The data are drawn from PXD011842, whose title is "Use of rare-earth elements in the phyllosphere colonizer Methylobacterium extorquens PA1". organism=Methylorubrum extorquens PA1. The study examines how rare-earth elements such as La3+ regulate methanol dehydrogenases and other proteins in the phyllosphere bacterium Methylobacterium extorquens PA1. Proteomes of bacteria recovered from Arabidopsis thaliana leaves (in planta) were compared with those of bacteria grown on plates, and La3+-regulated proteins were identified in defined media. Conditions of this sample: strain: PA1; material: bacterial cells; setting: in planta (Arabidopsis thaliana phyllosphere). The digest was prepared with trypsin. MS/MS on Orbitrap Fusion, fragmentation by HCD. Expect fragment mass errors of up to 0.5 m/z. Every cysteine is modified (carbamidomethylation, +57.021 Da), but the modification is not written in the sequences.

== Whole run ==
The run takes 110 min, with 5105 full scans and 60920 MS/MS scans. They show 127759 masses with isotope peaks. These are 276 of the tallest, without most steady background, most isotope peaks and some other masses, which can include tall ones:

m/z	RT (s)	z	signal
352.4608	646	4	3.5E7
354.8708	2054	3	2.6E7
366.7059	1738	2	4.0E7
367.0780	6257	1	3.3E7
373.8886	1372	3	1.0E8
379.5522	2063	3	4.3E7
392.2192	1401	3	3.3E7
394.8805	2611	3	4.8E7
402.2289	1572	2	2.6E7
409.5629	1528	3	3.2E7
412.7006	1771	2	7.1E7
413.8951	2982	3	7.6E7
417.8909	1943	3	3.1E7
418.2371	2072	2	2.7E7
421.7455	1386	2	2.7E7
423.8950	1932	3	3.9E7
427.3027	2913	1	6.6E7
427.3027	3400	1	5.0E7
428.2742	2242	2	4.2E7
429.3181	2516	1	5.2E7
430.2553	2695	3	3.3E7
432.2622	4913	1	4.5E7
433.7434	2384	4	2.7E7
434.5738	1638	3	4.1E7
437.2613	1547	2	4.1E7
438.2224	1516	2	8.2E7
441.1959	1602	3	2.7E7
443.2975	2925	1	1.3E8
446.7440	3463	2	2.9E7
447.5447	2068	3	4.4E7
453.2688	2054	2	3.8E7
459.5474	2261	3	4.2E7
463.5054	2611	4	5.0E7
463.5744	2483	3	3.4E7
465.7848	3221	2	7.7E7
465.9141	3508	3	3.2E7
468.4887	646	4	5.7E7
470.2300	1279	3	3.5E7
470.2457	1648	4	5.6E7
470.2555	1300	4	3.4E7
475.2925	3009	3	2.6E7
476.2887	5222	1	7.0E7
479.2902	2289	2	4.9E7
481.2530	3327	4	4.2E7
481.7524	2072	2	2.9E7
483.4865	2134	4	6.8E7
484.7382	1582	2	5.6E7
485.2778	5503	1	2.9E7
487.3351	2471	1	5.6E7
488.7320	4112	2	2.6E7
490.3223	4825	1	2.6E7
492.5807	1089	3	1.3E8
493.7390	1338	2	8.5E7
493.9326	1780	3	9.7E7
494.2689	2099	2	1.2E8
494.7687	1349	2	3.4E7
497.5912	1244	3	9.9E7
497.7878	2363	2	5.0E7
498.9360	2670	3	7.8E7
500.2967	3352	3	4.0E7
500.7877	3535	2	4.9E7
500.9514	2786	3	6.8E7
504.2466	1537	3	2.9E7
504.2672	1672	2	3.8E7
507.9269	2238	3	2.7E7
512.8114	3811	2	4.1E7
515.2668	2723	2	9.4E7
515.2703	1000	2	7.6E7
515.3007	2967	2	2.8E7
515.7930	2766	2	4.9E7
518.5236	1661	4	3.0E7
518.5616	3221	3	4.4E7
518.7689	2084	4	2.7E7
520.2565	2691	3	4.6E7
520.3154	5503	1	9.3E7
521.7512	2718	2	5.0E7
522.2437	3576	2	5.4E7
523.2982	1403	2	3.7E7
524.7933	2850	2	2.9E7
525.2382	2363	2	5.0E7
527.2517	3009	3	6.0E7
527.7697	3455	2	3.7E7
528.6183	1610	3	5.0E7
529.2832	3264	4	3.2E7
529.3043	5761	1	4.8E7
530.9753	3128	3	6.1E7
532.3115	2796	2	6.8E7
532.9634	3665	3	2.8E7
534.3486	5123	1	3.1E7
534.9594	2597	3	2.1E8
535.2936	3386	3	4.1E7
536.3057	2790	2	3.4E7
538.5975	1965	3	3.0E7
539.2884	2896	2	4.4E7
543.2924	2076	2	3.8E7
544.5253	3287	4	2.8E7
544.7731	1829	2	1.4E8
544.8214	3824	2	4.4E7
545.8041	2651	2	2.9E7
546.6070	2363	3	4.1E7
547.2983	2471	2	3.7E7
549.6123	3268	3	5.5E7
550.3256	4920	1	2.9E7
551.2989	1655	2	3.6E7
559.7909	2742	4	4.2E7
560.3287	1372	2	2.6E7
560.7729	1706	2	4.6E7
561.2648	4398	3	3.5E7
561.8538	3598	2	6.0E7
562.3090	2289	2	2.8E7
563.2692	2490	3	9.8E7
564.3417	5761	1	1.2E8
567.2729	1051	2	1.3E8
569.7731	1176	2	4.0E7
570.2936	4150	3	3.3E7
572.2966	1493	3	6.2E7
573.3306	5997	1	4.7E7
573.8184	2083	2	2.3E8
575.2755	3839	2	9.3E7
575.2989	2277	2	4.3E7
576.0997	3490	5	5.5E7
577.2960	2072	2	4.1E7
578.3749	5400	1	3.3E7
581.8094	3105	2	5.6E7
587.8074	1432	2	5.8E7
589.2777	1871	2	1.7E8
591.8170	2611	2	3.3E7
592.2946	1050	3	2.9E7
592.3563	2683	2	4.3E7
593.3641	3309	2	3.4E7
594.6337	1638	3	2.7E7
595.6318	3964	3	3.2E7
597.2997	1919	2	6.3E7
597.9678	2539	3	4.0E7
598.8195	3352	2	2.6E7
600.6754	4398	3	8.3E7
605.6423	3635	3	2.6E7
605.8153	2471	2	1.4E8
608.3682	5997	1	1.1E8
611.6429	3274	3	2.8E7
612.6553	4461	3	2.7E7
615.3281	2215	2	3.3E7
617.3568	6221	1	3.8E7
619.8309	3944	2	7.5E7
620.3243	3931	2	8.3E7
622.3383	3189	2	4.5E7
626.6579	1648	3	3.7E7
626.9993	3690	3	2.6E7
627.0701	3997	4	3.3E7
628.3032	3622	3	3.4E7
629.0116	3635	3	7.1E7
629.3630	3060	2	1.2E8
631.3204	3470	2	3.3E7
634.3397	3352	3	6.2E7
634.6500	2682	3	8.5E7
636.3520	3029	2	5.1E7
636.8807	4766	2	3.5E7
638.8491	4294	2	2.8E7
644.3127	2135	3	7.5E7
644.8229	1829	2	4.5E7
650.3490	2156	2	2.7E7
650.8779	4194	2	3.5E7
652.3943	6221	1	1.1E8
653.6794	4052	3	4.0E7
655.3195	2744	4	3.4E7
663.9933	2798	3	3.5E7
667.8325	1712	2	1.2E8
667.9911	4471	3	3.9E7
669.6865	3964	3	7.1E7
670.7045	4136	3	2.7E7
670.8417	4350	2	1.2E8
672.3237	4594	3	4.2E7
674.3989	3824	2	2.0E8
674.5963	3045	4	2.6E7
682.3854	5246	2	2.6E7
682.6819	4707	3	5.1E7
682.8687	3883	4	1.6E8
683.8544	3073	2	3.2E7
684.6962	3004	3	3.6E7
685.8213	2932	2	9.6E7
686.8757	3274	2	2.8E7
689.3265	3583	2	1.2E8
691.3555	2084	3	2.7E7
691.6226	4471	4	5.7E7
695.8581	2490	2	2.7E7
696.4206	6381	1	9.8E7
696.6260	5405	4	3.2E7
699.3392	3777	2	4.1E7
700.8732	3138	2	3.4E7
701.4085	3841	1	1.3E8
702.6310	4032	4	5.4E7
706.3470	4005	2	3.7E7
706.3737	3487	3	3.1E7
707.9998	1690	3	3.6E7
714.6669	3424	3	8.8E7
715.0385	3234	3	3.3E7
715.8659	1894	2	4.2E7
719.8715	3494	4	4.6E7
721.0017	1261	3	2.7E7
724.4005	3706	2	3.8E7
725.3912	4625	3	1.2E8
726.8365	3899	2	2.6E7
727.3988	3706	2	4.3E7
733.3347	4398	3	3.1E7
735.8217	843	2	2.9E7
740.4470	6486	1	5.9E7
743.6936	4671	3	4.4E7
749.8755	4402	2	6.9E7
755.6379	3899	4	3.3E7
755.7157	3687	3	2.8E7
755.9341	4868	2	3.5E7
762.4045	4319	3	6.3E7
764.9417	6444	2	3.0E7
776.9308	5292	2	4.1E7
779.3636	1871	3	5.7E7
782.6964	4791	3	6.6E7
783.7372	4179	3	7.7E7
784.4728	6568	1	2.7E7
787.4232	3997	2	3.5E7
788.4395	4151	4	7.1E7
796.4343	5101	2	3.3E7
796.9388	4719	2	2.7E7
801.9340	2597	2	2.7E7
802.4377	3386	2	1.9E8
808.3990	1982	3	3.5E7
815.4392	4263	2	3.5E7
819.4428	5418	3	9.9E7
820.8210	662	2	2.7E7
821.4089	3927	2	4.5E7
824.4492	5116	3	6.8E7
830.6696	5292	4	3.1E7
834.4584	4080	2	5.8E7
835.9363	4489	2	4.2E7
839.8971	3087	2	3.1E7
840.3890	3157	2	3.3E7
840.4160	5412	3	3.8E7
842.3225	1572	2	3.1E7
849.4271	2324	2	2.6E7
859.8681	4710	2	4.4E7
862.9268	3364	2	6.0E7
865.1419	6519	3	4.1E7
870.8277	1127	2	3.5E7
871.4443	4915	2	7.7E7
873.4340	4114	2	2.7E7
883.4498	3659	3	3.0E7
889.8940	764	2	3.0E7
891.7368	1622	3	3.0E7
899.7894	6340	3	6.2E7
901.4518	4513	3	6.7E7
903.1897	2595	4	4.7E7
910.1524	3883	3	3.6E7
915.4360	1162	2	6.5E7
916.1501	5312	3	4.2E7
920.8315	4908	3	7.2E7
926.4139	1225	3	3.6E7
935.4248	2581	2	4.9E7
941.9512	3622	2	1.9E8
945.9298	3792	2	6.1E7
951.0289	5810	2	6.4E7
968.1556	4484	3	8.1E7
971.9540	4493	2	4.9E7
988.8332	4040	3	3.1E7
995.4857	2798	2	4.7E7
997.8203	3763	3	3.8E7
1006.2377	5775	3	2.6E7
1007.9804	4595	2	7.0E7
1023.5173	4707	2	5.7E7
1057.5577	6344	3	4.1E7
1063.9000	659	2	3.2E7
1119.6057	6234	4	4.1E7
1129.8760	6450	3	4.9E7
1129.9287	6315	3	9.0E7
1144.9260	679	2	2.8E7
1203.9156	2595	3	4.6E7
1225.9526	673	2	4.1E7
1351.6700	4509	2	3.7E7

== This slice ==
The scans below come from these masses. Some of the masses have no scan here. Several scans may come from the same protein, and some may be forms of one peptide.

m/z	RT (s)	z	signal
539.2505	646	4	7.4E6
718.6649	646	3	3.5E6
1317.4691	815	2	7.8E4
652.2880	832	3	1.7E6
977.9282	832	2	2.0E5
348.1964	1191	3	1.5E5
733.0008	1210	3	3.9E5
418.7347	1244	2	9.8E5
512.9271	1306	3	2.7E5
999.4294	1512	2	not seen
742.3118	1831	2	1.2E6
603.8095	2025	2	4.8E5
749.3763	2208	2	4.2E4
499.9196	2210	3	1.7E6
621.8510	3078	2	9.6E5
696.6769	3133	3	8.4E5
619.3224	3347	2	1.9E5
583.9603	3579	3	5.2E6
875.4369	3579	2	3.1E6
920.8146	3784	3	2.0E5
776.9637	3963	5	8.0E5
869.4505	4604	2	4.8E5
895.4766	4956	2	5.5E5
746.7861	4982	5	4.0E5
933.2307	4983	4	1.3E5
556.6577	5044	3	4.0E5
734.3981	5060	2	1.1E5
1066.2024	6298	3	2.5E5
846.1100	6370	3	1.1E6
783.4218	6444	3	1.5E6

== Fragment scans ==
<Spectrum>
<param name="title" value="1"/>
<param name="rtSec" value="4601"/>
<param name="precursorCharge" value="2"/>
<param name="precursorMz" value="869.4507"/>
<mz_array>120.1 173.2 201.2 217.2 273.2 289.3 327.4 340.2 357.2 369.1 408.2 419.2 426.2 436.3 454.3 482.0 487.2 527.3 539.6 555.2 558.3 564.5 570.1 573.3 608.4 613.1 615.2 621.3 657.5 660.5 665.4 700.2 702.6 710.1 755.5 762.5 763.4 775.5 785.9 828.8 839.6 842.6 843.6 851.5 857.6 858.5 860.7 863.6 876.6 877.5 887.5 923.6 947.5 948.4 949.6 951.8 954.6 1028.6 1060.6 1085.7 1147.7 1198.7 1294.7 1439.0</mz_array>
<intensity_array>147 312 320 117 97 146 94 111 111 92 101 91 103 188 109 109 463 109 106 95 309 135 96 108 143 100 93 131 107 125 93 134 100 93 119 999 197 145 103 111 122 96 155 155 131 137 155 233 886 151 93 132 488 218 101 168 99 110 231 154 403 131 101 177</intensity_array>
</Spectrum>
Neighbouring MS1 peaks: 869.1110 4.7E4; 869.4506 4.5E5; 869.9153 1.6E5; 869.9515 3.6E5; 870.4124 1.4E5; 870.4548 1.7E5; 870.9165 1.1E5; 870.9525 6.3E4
Candidate: SLVGSFSLANPTQFNR
ID confidence: 99%
Fragment matches: imm. F 120.1, a2 173.2, b2 201.2, y2 289.3, b4 357.2, b5-H2O 426.2, y3 436.3, y4 564.5, b6-H2O 573.3, y5 665.4, y6 762.5, y6 13C 763.4, y7-H2O 858.5, precursor-H2O²⁺ 860.7, y7 876.6, y7 13C 877.5, y8 947.5, y8 13C 948.4, y9 1060.6, y10 1147.7, y11 1294.7

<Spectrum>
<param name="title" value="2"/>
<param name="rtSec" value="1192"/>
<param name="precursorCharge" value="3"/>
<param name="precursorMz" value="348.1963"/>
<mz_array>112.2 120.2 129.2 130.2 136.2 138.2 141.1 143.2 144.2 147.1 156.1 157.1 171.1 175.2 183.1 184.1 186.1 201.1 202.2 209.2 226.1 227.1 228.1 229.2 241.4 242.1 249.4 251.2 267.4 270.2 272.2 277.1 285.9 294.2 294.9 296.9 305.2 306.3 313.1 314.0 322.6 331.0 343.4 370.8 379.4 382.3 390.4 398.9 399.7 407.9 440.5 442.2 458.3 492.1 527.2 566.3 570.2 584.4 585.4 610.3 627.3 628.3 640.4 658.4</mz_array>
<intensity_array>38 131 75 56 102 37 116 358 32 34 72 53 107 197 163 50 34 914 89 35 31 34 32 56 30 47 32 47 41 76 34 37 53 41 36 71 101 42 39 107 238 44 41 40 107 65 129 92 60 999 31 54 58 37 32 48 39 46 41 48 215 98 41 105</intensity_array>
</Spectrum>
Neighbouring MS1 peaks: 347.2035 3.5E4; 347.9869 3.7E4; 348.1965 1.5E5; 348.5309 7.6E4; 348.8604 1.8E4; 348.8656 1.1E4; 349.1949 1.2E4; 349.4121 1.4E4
Candidate: DLGLGQQRR
ID confidence: 99%
Fragment matches: y1 175.2, a2 201.1, b2 229.2, y5²⁺ 322.6, y6²⁺ 379.4, y7²⁺ 407.9, b6 584.4

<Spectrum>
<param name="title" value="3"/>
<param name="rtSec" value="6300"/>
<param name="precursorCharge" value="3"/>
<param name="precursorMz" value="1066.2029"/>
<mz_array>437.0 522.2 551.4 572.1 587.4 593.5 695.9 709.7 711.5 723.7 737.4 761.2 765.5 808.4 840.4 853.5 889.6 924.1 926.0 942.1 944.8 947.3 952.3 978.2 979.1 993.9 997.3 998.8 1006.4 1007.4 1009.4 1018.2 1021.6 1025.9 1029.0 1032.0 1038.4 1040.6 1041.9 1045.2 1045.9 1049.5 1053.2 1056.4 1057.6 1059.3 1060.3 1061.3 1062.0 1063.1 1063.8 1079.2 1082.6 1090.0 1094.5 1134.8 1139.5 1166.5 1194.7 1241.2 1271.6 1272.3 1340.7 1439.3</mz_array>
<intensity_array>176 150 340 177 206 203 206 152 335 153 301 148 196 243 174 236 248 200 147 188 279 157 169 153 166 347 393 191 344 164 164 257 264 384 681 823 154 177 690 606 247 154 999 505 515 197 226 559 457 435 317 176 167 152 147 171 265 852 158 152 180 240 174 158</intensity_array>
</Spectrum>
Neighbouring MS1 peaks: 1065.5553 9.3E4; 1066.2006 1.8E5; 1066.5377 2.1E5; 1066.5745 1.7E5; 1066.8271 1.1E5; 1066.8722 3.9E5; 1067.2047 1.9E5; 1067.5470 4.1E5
Candidate: NAALDLIAAADPEAGTALAQAQIAQATNMTDR
ID confidence: 90%
Fragment matches: y4 522.2, b7 711.5, y6 737.4, b8-NH3 765.5, y7 808.4, b18²⁺ 840.4, b9 853.5, b11-H2O 1021.6, precursor-H2O³⁺ 1060.3, b27-H2O²⁺ 1272.3

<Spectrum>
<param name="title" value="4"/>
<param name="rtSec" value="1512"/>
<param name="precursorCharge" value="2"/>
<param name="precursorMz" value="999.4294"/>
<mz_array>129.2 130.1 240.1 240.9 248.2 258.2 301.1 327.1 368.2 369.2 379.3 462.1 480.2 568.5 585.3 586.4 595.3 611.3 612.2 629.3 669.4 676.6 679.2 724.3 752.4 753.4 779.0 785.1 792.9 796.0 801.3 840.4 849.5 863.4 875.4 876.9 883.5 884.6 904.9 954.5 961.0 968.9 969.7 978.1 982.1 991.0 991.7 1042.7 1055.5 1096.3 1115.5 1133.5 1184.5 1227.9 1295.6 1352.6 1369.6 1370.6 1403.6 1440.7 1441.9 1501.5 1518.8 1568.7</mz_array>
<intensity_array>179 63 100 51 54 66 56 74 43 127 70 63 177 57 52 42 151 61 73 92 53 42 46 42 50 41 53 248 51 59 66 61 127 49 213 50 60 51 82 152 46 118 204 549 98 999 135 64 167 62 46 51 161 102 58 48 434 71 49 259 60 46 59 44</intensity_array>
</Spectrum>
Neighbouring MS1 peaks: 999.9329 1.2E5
Candidate: (carb)-EQEKAGQETACQDTMTK
ID confidence: 80%
Fragment matches: y1-H2O 129.2, y2 248.2, b2 301.1, y3 379.3, y4 480.2, y5 595.3, b5-H2O 611.3, b5-NH3 612.2, b5 629.3, b6-NH3 669.4, y14²⁺ 785.1, y15-H2O²⁺ 840.4, y15²⁺ 849.5, y7 883.5, y8 954.5, y9 1055.5, b10 1115.5, y10 1184.5, y11-NH3 1295.6, y12-NH3 1352.6, y12 1369.6, y12 13C 1370.6, b12 1403.6, y13 1440.7, y13 13C 1441.9, y14 1568.7

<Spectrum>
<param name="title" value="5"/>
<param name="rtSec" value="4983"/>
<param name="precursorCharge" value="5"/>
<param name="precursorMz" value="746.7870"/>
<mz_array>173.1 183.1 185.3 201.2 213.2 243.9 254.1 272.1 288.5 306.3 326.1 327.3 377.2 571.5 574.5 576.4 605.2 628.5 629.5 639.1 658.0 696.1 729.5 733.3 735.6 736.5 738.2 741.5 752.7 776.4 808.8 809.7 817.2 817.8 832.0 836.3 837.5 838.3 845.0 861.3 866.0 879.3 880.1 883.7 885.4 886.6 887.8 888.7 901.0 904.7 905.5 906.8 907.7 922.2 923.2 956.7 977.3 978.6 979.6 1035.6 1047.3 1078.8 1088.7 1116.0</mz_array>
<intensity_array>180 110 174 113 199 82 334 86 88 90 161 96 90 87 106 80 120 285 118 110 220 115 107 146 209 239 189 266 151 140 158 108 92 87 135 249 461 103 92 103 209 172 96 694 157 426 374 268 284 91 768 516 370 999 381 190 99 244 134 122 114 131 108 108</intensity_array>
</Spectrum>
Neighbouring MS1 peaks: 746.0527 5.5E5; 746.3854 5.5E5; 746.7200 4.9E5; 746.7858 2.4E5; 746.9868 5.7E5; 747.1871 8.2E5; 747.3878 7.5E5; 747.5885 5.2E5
Candidate: ISALDEGDLRPDQVQHIATSLGVPAQDVIDMNRR
ID confidence: 99%
Fragment matches: a2 173.1, b2-H2O 183.1, b2 201.2, b3-H2O 254.1, b3 272.1, y4 576.4, y11²⁺ 658.0, y7-H2O 885.4, y17²⁺ 922.2, y18²⁺ 978.6, y19²⁺ 1047.3

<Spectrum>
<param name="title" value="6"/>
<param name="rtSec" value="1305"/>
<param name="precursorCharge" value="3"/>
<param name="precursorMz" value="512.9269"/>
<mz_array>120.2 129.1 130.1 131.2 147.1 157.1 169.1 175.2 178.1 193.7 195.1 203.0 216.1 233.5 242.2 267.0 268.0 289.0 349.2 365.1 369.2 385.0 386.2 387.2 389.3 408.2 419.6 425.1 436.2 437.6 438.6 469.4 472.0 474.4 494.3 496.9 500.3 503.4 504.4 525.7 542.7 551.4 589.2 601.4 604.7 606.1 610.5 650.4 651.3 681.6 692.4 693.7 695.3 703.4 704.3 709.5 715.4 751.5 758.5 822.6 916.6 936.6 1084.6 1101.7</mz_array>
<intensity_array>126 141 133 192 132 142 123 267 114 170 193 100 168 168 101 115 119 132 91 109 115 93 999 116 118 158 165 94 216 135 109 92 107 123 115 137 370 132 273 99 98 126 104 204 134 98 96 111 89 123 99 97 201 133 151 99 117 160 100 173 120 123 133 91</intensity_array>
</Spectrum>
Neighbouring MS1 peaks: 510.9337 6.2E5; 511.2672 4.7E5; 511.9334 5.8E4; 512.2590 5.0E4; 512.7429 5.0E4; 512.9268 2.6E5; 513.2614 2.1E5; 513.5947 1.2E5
Candidate: LQGHPAFANTNPNR
ID confidence: 99%
Fragment matches: imm. F 120.2, y1-H2O 157.1, y1 175.2, b2 242.2, y3 386.2, y3 13C 387.2, b4 436.2, y4 500.3, y10²⁺ 551.4, y5 601.4, y6 715.4, b7 751.5, b8 822.6, b9 936.6, y10 1101.7

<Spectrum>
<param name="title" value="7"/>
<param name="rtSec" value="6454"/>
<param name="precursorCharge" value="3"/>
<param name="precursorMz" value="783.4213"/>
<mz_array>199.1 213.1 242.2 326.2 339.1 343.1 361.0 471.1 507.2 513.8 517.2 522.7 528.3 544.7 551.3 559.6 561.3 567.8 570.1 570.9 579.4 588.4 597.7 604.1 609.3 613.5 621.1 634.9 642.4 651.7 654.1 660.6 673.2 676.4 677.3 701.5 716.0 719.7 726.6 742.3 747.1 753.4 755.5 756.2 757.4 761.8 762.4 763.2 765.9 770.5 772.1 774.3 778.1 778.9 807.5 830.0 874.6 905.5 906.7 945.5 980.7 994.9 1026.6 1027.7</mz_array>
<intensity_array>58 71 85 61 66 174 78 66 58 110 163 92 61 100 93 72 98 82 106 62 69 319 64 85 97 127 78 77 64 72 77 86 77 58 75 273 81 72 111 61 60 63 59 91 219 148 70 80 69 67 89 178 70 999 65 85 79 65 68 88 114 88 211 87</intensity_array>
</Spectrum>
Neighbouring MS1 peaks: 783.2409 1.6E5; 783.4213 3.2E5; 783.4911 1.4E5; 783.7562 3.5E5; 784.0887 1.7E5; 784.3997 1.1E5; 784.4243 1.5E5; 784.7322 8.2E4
Candidate: DGSTPAPLQLVENPDILATIAGR
ID confidence: 90%
Fragment matches: b3-H2O 242.2, b4-H2O 343.1, y10²⁺ 513.8, y5 517.2, y6 588.4, y7 701.5, b10 980.7, y19²⁺ 994.9, y10 1026.6, y10 13C 1027.7

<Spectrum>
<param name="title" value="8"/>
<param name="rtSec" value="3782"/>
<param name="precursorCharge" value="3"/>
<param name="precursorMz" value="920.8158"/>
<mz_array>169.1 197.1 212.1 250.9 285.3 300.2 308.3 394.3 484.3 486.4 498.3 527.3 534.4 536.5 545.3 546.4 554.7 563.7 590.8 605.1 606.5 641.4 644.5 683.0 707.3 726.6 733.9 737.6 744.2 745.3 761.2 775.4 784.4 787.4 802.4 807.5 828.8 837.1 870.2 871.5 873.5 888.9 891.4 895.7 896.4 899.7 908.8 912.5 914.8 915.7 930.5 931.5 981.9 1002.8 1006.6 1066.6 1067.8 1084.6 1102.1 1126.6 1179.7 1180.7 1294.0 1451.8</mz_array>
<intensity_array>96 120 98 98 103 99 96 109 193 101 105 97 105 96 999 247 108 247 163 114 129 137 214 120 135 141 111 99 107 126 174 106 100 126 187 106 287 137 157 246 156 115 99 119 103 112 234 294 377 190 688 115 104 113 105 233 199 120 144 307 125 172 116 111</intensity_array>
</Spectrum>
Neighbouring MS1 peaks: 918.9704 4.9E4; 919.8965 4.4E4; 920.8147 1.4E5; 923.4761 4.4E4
Candidate: IEAEREAAPVLLGNGNPVGAGTVPGTDR
ID confidence: 99%
Fragment matches: b5²⁺ 300.2, b9²⁺ 484.3, y5-H2O 527.3, y5 545.3, y5 13C 546.4, y6 644.5, y7 745.3, b15²⁺ 761.2, y8-H2O 784.4, y8 802.4, y9 873.5, y10-H2O 912.5, precursor-H2O³⁺ 914.8, y10 930.5, y10 13C 931.5, y21²⁺ 981.9, b10 1066.6, y12 1126.6, b11 1179.7, b27²⁺ 1294.0

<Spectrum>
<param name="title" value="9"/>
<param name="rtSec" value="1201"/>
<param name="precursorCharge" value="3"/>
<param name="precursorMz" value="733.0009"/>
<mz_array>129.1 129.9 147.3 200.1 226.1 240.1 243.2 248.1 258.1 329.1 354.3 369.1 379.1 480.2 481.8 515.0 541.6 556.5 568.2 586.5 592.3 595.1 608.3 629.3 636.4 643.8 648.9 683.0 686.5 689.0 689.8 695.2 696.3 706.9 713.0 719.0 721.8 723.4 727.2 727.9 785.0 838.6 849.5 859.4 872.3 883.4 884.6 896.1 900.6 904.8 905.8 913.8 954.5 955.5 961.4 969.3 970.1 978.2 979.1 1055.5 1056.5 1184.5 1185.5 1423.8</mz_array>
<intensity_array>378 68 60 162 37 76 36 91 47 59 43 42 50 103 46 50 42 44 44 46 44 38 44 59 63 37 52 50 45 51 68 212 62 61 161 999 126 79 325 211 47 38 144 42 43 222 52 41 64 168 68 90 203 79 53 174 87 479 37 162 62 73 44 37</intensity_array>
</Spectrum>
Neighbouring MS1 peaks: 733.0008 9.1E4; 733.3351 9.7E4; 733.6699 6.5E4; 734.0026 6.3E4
Candidate: (carb)-AKEQEKAGQETACQDTMTK
ID confidence: 75%
Fragment matches: y1-H2O 129.1, y1 147.3, b2-NH3 226.1, b2 243.2, y2 248.1, b3-H2O 354.3, y4 480.2, b5 629.3, y18³⁺ 695.2, y6 723.4, precursor-H2O³⁺ 727.2, y14²⁺ 785.0, y15²⁺ 849.5, b15²⁺ 859.4, y7 883.4, y7 13C 884.6, y16-H2O²⁺ or y16-NH3²⁺ 904.8, y16²⁺ 913.8, y8 954.5, y8 13C 955.5, y17-H2O²⁺ or y17-NH3²⁺ 969.3, y17²⁺ 978.2, y9 1055.5, y9 13C 1056.5, y10 1184.5, y10 13C 1185.5

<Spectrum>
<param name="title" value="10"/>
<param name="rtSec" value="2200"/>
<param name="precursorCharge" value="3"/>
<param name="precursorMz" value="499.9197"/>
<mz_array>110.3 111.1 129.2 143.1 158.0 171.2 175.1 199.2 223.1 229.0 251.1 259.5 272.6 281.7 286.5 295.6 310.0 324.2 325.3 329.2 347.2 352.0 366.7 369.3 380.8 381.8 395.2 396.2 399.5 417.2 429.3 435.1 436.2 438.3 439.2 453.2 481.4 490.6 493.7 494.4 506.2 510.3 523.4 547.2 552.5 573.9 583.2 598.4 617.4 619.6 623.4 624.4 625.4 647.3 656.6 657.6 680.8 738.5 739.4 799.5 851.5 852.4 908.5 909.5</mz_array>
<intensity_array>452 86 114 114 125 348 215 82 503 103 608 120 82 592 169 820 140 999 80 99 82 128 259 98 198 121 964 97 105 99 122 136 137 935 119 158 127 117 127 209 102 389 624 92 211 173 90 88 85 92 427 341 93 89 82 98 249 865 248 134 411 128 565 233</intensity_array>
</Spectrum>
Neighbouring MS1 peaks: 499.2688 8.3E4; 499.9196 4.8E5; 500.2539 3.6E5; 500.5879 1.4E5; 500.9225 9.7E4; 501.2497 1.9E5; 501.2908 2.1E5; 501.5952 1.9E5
Candidate: HLTTHGLDIDGYR
ID confidence: 99%
Fragment matches: y1 175.1, a2 223.1, b2 251.1, b5²⁺ 295.6, a3 or b6²⁺ 324.2, b7²⁺ 380.8, y3 395.2, y3 13C 396.2, b8-H2O²⁺ 429.3, b8²⁺ 438.3, b4 453.2, y4 510.3, y9²⁺ 523.4, b10²⁺ 552.5, y10²⁺ 573.9, y5 623.4, b6 647.3, y12²⁺ 680.8, y6 738.5, y6 13C 739.4, y7 851.5, y7 13C 852.4, y8 908.5, y8 13C 909.5

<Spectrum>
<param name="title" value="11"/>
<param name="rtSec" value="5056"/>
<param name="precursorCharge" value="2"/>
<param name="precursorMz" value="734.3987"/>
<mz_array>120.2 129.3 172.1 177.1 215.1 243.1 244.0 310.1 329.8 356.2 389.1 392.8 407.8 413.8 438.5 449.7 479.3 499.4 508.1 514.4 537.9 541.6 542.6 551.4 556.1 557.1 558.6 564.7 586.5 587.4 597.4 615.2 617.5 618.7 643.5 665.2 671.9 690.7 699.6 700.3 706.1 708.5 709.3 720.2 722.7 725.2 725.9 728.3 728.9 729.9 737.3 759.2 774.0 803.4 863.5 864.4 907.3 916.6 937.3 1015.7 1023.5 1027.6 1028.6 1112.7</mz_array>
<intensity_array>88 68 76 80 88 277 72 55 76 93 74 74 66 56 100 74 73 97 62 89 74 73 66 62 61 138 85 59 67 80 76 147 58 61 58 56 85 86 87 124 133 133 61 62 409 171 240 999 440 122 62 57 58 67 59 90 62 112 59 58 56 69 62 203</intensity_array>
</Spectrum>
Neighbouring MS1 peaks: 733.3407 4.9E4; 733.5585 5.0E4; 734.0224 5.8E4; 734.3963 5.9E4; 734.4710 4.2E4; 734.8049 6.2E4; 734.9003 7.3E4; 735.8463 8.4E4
Candidate: (carb)-AGALPVLANEGGLSR
ID confidence: 85%
Fragment matches: b2 172.1, a3 215.1, b3 243.1, b4 356.2, y10-H2O²⁺ 499.4, y11²⁺ 557.1, a8 708.5, precursor-H2O²⁺ 725.2, y8 803.4, y9 916.6, y10 1015.7, y11 1112.7

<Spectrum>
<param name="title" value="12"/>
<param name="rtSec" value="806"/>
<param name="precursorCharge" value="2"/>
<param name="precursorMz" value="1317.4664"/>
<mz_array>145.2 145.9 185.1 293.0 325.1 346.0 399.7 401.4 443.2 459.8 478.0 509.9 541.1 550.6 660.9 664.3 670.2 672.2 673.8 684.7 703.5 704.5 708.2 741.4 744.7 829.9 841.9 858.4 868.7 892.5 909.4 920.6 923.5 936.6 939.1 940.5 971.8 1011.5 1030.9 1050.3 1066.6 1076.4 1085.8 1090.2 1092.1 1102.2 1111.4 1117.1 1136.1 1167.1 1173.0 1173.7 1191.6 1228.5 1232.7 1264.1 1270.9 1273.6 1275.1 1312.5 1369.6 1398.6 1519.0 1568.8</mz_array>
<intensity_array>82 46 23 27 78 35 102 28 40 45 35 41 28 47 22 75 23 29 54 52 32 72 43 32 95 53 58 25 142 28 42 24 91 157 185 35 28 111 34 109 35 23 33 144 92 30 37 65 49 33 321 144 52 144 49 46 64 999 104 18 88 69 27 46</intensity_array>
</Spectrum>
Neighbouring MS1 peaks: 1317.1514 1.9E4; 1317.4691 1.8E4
Candidate: not identified

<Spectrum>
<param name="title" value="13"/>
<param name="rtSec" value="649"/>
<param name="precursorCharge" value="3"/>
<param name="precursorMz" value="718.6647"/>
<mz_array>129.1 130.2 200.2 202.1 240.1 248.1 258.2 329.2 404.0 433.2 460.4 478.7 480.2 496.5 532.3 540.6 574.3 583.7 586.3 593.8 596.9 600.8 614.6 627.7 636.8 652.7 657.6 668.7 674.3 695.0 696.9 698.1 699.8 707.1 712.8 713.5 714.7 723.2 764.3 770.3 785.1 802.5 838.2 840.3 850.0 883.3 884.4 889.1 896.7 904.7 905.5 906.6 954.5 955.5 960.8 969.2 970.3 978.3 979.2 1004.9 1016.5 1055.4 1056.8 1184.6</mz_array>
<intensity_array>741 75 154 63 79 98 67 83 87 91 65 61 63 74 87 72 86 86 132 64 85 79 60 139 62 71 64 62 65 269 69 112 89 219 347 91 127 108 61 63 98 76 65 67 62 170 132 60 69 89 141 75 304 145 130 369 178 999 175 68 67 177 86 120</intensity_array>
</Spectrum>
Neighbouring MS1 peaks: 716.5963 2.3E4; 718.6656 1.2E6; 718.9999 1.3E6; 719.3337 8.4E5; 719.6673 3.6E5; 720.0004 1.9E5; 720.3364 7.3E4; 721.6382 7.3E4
Candidate: AKEQEKAGQETACQDTMTK
ID confidence: 99%
Fragment matches: y1-H2O 129.1, b2 200.2, y2 248.1, b3 329.2, y4 480.2, y10-H2O²⁺ 583.7, b5 586.3, b11²⁺ 600.8, y18³⁺ 695.0, precursor-H2O³⁺ 712.8, y6 723.2, y14²⁺ 785.1, b15²⁺ 838.2, y15-H2O²⁺ 840.3, y7 883.3, y8 954.5, y8 13C 955.5, y17-H2O²⁺ or y17-NH3²⁺ 969.2, y17²⁺ 978.3, y9 1055.4, y10 1184.6

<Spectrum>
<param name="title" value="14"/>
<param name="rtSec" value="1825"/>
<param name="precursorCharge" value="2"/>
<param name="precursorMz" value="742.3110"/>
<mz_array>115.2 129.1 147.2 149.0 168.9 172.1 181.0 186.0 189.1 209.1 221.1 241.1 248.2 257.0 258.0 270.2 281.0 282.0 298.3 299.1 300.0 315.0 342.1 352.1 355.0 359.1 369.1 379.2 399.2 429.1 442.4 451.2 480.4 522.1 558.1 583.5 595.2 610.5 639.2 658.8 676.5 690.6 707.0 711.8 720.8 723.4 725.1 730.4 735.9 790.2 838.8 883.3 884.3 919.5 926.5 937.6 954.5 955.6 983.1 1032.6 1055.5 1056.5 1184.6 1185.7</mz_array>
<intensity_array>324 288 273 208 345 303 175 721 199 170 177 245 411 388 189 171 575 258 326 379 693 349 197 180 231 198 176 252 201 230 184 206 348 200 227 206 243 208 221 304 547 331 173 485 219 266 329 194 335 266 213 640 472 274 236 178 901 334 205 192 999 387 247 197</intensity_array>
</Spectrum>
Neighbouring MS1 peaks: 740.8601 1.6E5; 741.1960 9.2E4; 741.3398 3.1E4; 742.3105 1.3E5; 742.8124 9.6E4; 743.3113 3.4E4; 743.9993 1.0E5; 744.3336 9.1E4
Relative to scan 13, the neutral mass is about 670.36 Da lighter. Recurring here: that scan's y2, y4, y6, y7, y8, y9 and y10.
Candidate: (carb)-AGQETACQDTMTK
ID confidence: 80%
Fragment matches: b1 115.2, y1-H2O 129.1, y1 147.2, b2 172.1, y2 248.2, b3 300.0, y3 379.2, b4 429.1, y7²⁺ 442.4, y4 480.4, y5 595.2, y6 723.4, y7 883.3, y8 954.5, y8 13C 955.6, y9 1055.5, y9 13C 1056.5, y10 1184.6, y10 13C 1185.7

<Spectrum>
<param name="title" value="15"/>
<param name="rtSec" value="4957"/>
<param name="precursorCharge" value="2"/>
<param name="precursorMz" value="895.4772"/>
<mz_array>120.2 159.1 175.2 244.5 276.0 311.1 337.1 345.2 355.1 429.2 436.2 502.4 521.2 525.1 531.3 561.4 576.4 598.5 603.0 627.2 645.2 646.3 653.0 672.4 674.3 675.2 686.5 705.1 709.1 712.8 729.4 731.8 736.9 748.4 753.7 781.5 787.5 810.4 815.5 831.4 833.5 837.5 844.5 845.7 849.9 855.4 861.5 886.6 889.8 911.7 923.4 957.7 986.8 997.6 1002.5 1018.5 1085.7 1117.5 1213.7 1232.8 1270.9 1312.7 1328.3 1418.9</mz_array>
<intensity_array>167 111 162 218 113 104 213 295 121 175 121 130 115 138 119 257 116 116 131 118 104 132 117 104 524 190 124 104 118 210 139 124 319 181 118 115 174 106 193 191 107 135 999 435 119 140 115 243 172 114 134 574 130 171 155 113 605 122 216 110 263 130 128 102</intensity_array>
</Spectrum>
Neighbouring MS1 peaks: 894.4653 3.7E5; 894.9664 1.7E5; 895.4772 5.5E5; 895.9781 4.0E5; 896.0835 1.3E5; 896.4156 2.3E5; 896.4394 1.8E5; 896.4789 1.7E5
Candidate: EVGSFGQQLGIISEAVR
ID confidence: 99%
Fragment matches: imm. F 120.2, y1 175.2, y3 or a4 345.2, b4-H2O 355.1, b5-H2O 502.4, y5 561.4, y6 674.3, y6 13C 675.2, y15²⁺ 781.5, y7 787.5, b8-H2O 815.5, b8 833.5, y8 844.5, precursor-H2O²⁺ 886.6, y9 957.7, y10 1085.7, y11 1213.7, y12 1270.9

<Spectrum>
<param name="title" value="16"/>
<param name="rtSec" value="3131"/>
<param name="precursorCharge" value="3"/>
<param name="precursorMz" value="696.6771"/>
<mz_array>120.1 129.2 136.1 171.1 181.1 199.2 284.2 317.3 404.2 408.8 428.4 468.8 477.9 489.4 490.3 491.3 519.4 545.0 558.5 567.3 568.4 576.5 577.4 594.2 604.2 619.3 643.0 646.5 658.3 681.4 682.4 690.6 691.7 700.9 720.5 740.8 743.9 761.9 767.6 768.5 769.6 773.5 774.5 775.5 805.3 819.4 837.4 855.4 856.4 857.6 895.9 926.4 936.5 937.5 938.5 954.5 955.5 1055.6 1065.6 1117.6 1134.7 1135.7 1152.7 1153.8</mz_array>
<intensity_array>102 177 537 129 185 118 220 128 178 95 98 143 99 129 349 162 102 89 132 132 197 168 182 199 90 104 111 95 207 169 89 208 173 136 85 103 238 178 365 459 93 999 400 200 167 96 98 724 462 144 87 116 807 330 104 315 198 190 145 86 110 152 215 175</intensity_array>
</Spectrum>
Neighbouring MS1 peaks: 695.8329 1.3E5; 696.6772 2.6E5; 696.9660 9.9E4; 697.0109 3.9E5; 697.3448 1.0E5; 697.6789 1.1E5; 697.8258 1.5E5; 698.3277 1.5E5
Candidate: RYGLPADYPTVSSNYSAAR
ID confidence: 99%
Fragment matches: a1 129.2, imm. Y 136.1, y5²⁺ 284.2, y3 317.3, y4 404.2, y8²⁺ 428.4, b8²⁺ or y9-H2O²⁺ 468.8, y9²⁺ 477.9, b4 490.3, y5 567.3, b6 or y12²⁺ 658.3, y6 681.4, y6 13C 682.4, y7 768.5, y7 13C 769.6, b7 773.5, b7 13C 774.5, y8-H2O 837.4, y8 855.4, b8 936.5, b8 13C 937.5, y9 954.5, y9 13C 955.5, y10 1055.6, b10 1134.7, y11 1152.7, y11 13C 1153.8

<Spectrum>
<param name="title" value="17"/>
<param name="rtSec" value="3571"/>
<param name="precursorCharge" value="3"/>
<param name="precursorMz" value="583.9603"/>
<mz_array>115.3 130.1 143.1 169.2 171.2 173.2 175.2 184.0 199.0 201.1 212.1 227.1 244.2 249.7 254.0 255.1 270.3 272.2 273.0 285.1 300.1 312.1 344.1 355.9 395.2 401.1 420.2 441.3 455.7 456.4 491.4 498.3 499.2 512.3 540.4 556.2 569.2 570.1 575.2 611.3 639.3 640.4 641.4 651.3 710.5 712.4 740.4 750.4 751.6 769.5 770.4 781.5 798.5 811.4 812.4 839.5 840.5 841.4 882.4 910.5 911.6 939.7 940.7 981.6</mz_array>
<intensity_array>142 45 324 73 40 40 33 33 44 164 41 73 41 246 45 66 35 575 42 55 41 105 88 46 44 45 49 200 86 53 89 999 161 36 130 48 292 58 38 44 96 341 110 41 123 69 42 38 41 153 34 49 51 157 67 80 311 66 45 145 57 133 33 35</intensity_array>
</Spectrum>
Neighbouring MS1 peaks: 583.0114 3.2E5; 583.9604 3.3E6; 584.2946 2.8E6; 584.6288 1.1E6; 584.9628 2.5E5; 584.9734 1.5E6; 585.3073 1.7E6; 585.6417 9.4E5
Candidate: AAEPVDEVVAEAAPEPR
ID confidence: 99%
Fragment matches: b2 143.1, y1 175.2, y3²⁺ 201.1, a3 244.2, y4²⁺ 249.7, y2 or b3 272.2, b9²⁺ 455.7, b10²⁺ 491.4, y4 498.3, y4 13C 499.2, y5 569.2, y5 13C 570.1, y6 640.4, y6 13C 641.4, b7 712.4, y7 769.5, y7 13C 770.4, b8 811.4, b8 13C 812.4, y8 840.5, y8 13C 841.4, b9 910.5, b9 13C 911.6, y9 939.7, y9 13C 940.7, b10 981.6

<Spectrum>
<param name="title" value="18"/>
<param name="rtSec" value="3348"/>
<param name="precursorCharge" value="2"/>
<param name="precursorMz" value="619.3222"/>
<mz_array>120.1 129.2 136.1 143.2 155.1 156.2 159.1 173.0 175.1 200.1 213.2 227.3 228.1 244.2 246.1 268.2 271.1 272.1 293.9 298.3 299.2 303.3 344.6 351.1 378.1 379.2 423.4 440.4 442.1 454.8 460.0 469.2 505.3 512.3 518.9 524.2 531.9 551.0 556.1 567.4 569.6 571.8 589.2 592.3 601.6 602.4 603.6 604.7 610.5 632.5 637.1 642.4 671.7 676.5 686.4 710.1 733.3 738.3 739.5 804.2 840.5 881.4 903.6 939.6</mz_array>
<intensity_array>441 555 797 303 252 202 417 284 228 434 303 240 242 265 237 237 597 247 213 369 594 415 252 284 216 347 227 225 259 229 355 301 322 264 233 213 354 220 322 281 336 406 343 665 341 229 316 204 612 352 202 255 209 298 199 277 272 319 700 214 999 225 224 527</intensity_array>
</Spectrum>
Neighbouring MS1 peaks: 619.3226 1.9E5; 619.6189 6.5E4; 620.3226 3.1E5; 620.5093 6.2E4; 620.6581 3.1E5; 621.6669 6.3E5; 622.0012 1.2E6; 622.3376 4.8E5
Candidate: AGAVVTFSGLCR
ID confidence: 99%
Fragment matches: imm. F 120.1, b2 129.2, y1 175.1, b3 200.1, b4 299.2, y4 505.3, y5 592.3, precursor-H2O²⁺ 610.5, b8 733.3, y6 739.5, y7 840.5, b10 903.6, y8 939.6

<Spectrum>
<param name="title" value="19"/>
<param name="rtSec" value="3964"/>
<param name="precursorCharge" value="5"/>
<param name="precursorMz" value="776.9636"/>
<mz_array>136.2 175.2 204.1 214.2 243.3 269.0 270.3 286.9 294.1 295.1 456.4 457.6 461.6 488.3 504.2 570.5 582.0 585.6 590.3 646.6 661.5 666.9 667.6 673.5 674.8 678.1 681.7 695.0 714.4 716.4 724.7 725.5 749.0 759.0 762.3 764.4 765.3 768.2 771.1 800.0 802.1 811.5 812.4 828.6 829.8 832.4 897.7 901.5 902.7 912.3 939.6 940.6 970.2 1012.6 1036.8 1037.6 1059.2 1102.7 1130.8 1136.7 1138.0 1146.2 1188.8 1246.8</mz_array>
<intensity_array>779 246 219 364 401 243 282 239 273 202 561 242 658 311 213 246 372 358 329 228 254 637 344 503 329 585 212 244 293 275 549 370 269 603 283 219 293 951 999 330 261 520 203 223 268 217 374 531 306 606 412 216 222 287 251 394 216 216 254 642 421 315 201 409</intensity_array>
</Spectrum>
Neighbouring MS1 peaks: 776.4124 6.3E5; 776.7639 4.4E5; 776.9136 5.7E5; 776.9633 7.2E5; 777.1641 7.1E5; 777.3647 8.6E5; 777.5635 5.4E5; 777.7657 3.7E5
Candidate: none found

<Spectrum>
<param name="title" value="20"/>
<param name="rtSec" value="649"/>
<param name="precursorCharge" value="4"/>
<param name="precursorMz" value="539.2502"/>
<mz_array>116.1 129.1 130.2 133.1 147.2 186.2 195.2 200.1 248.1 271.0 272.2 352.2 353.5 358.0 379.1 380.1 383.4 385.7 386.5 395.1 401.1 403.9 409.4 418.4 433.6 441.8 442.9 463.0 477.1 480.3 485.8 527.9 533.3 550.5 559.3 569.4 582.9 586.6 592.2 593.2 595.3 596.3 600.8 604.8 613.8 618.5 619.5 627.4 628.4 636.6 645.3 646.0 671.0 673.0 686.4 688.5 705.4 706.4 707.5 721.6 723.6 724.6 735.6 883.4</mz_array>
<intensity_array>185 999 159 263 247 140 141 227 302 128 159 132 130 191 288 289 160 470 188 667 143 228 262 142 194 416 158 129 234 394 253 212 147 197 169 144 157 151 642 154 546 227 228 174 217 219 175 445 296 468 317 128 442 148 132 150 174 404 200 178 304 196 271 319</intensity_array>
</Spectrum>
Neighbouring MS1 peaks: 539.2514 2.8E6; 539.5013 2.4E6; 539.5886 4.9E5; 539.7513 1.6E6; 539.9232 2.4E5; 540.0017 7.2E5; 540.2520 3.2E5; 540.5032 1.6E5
Same neutral mass as scan 13, in a different charge state and at about the same time. The peaks in common include scan 13's b2, b11²⁺, y2, y4, y6 and y7.
Candidate: AKEQEKAGQETACQDTMTK
ID confidence: 99%
Fragment matches: y1-H2O 129.1, y1 147.2, b2 200.1, y2 248.1, b6²⁺ 358.0, y3 379.1, y4 480.3, b9²⁺ 485.8, b10²⁺ 550.5, y5 595.3, y5 13C 596.3, b11²⁺ 600.8, b12-H2O²⁺ 627.4, b12²⁺ or b17³⁺ 636.6, y6-H2O 705.4, y6 723.6, y7 883.4

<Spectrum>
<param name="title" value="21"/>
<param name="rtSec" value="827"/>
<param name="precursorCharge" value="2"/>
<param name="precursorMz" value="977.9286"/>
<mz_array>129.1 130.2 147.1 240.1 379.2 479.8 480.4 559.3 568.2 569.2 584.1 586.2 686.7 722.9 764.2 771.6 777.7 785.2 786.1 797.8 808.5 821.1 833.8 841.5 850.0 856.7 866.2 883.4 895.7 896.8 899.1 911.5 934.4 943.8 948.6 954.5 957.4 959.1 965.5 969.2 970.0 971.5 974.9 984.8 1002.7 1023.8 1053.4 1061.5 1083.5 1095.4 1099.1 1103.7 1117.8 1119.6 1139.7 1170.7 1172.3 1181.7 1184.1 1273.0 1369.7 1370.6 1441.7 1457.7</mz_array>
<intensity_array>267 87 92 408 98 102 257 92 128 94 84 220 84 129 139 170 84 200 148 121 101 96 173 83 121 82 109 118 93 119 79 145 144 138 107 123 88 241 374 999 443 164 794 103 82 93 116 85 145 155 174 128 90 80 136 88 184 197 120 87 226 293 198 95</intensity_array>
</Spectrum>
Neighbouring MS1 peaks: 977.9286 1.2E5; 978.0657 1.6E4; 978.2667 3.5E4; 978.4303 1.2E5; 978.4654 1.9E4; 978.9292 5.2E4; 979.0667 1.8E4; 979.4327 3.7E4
Compared with scan 20, this peptide measures about 199.13 Da lighter. Recurring here: that scan's y1, y3, y4 and y7.
Candidate: EQEKAGQETACQDTMTK
ID confidence: 98%
Fragment matches: y1-H2O 129.1, y1 147.1, b2-H2O 240.1, y3 379.2, y4 480.4, b5 586.2, b7 771.6, y14²⁺ 785.2, y7 883.4, y8 954.5, precursor-H2O²⁺ 969.2, y12 1369.7, b13-H2O 1457.7

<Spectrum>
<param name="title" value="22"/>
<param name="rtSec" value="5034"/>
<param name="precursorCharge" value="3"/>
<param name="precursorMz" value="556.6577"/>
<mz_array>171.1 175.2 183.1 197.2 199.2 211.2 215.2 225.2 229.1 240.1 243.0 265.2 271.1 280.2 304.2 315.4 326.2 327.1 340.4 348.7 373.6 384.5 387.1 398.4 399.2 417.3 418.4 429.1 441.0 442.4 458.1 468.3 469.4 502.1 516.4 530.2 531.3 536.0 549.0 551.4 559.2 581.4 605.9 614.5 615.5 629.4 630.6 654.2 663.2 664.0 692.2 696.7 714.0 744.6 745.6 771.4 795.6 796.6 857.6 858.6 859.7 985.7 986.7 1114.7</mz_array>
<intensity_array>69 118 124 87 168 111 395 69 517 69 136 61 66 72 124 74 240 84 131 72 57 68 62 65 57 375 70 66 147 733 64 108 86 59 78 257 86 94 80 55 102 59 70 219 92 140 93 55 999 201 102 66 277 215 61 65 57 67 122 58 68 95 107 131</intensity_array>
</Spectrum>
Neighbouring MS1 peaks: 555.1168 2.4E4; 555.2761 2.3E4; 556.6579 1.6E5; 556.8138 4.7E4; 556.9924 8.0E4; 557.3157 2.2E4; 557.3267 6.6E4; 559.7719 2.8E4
Candidate: ELTPIEKLDVLIER
ID confidence: 50%
Other contenders: ELTPLEKLDVLIER - 50%
Mass alone cannot separate the I and L versions.
Fragment matches for the first candidate: y1 175.2, a2 215.2, b2-H2O 225.2, b2 243.0, y2 304.2, y5²⁺ 315.4, b3-H2O 326.2, y3 417.3, y3 13C 418.4, y11³⁺ 442.4, y4 530.2, y4 13C 531.3, y9-H2O²⁺ 549.0, y10²⁺ 614.5, y5 629.4, y11²⁺ 663.2, y6 744.6, y6 13C 745.6, y7 857.6, y7 13C 858.6, y8 985.7, y9 1114.7

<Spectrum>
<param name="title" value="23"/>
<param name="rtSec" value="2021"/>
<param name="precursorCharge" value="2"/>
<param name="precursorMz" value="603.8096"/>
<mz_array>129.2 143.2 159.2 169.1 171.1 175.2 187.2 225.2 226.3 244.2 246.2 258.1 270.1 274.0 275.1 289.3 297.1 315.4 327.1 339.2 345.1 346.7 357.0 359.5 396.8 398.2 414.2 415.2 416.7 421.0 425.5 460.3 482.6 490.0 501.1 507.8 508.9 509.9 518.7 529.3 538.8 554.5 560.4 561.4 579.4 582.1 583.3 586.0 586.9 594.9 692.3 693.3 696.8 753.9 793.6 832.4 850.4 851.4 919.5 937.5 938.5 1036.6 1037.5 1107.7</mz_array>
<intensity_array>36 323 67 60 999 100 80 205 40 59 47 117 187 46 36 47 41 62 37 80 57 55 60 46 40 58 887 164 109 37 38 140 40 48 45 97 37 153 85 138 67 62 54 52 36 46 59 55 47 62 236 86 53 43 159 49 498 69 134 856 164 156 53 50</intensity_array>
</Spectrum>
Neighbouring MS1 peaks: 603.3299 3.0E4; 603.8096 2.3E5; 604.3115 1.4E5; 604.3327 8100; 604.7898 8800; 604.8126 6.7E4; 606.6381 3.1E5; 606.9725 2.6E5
Candidate: VAVSGTYDPAAR
ID confidence: 99%
Fragment matches: a2 143.2, b2 171.1, y1 175.2, y2 246.2, b3 270.1, b4-H2O 339.2, y6²⁺ 346.7, y4 or b5 414.2, y9-H2O²⁺ 460.3, y10-H2O²⁺ 509.9, y10²⁺ 518.7, y5 529.3, y11²⁺ 554.5, precursor-H2O²⁺ 594.9, y6 692.3, y6 13C 693.3, y7 or b8 793.6, y8-H2O 832.4, y8 850.4, y8 13C 851.4, y9-H2O 919.5, y9 937.5, y9 13C 938.5, y10 1036.6, y10 13C 1037.5, y11 1107.7

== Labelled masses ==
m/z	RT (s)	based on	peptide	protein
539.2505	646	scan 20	AKEQEKAGQETACQDTMTK	Cell envelope biogenesis protein TolA (A0A1P8QVN2)
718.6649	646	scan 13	AKEQEKAGQETACQDTMTK	Cell envelope biogenesis protein TolA (A0A1P8QVN2)
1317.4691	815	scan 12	unknown	-
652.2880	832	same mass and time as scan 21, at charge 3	EQEKAGQETACQDTMTK	Cell envelope biogenesis protein TolA (A0A1P8QVN2)
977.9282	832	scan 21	EQEKAGQETACQDTMTK	Cell envelope biogenesis protein TolA (A0A1P8QVN2)
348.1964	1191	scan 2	DLGLGQQRR	Transcriptional regulator, Ros/MucR family (A0A1P8QNA9)
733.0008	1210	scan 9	(carb)-AKEQEKAGQETACQDTMTK (uncertain)	Cell envelope biogenesis protein TolA (A0A1P8QVN2), if the peptide is right
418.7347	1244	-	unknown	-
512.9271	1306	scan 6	LQGHPAFANTNPNR	Aminopeptidase N (B7L0D4)
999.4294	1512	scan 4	(carb)-EQEKAGQETACQDTMTK (uncertain)	Cell envelope biogenesis protein TolA (A0A1P8QVN2), if the peptide is right
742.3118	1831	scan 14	(carb)-AGQETACQDTMTK (uncertain)	Cell envelope biogenesis protein TolA (A0A1P8QVN2), if the peptide is right
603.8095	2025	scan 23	VAVSGTYDPAAR	Aminopeptidase N (B7L0D4)
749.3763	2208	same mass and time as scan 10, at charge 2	HLTTHGLDIDGYR	Transcriptional regulator, Ros/MucR family (A0A1P8QNA9)
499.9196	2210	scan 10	HLTTHGLDIDGYR	Transcriptional regulator, Ros/MucR family (A0A1P8QNA9)
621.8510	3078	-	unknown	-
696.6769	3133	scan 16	RYGLPADYPTVSSNYSAAR	Transcriptional regulator, Ros/MucR family (A0A1P8QNA9)
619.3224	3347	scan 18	AGAVVTFSGLCR	moaE
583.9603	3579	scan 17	AAEPVDEVVAEAAPEPR	Transcriptional regulator, Ros/MucR family (A0A1P8QNA9)
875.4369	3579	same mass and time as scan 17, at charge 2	AAEPVDEVVAEAAPEPR	Transcriptional regulator, Ros/MucR family (A0A1P8QNA9)
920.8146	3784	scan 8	IEAEREAAPVLLGNGNPVGAGTVPGTDR	a variant or close relative of Aminopeptidase N (B7L0D4)
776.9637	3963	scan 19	unknown	-
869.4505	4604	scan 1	SLVGSFSLANPTQFNR	Aminopeptidase N (B7L0D4)
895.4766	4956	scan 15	EVGSFGQQLGIISEAVR	Uncharacterized protein (A0AAX3WB76)
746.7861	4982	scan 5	ISALDEGDLRPDQVQHIATSLGVPAQDVIDMNRR	rpoH
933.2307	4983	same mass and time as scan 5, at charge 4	ISALDEGDLRPDQVQHIATSLGVPAQDVIDMNRR	rpoH
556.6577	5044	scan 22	ELTPIEKLDVLIER (I or L uncertain)	Uncharacterized protein (A0AAX3WB76)
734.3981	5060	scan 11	(carb)-AGALPVLANEGGLSR	rpoH
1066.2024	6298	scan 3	NAALDLIAAADPEAGTALAQAQIAQATNMTDR	Aminopeptidase N (B7L0D4)
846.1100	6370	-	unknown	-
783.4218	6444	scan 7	DGSTPAPLQLVENPDILATIAGR	coaBC

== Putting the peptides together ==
- Scans 1, 3, 6, 8 and 23: 5 peptides of Aminopeptidase N (Mchl_0476, B7L0D4, Methylorubrum extorquens) or of its close relatives.
- Scans 2, 10, 16 and 17: 4 peptides of Transcriptional regulator, Ros/MucR family (TK0001_0853, A0A1P8QNA9, Methylorubrum extorquens). These scans cover residues 91-103, 105-123, 129-137 and 143-159 of its 177 residues.
- Scans 5 and 11: 2 peptides of RNA polymerase sigma factor RpoH (rpoH, A0A1S1NZY0, Methylorubrum extorquens). These scans cover residues 2-16 and 144-177 of its 297 residues.
- Scans 13, 20 and 21: 2 peptides of Cell envelope biogenesis protein TolA (KEC54_10485, A0A1P8QVN2, Methylorubrum extorquens). These scans cover residues 92-110 of its 119 residues. Scans 4, 9 and 14 may belong here too.
- Scans 15 and 22: 2 peptides of Uncharacterized protein (KEC54_14800, A0AAX3WB76, Methylorubrum extorquens). These scans cover residues 45-61 and 88-101 of its 140 residues.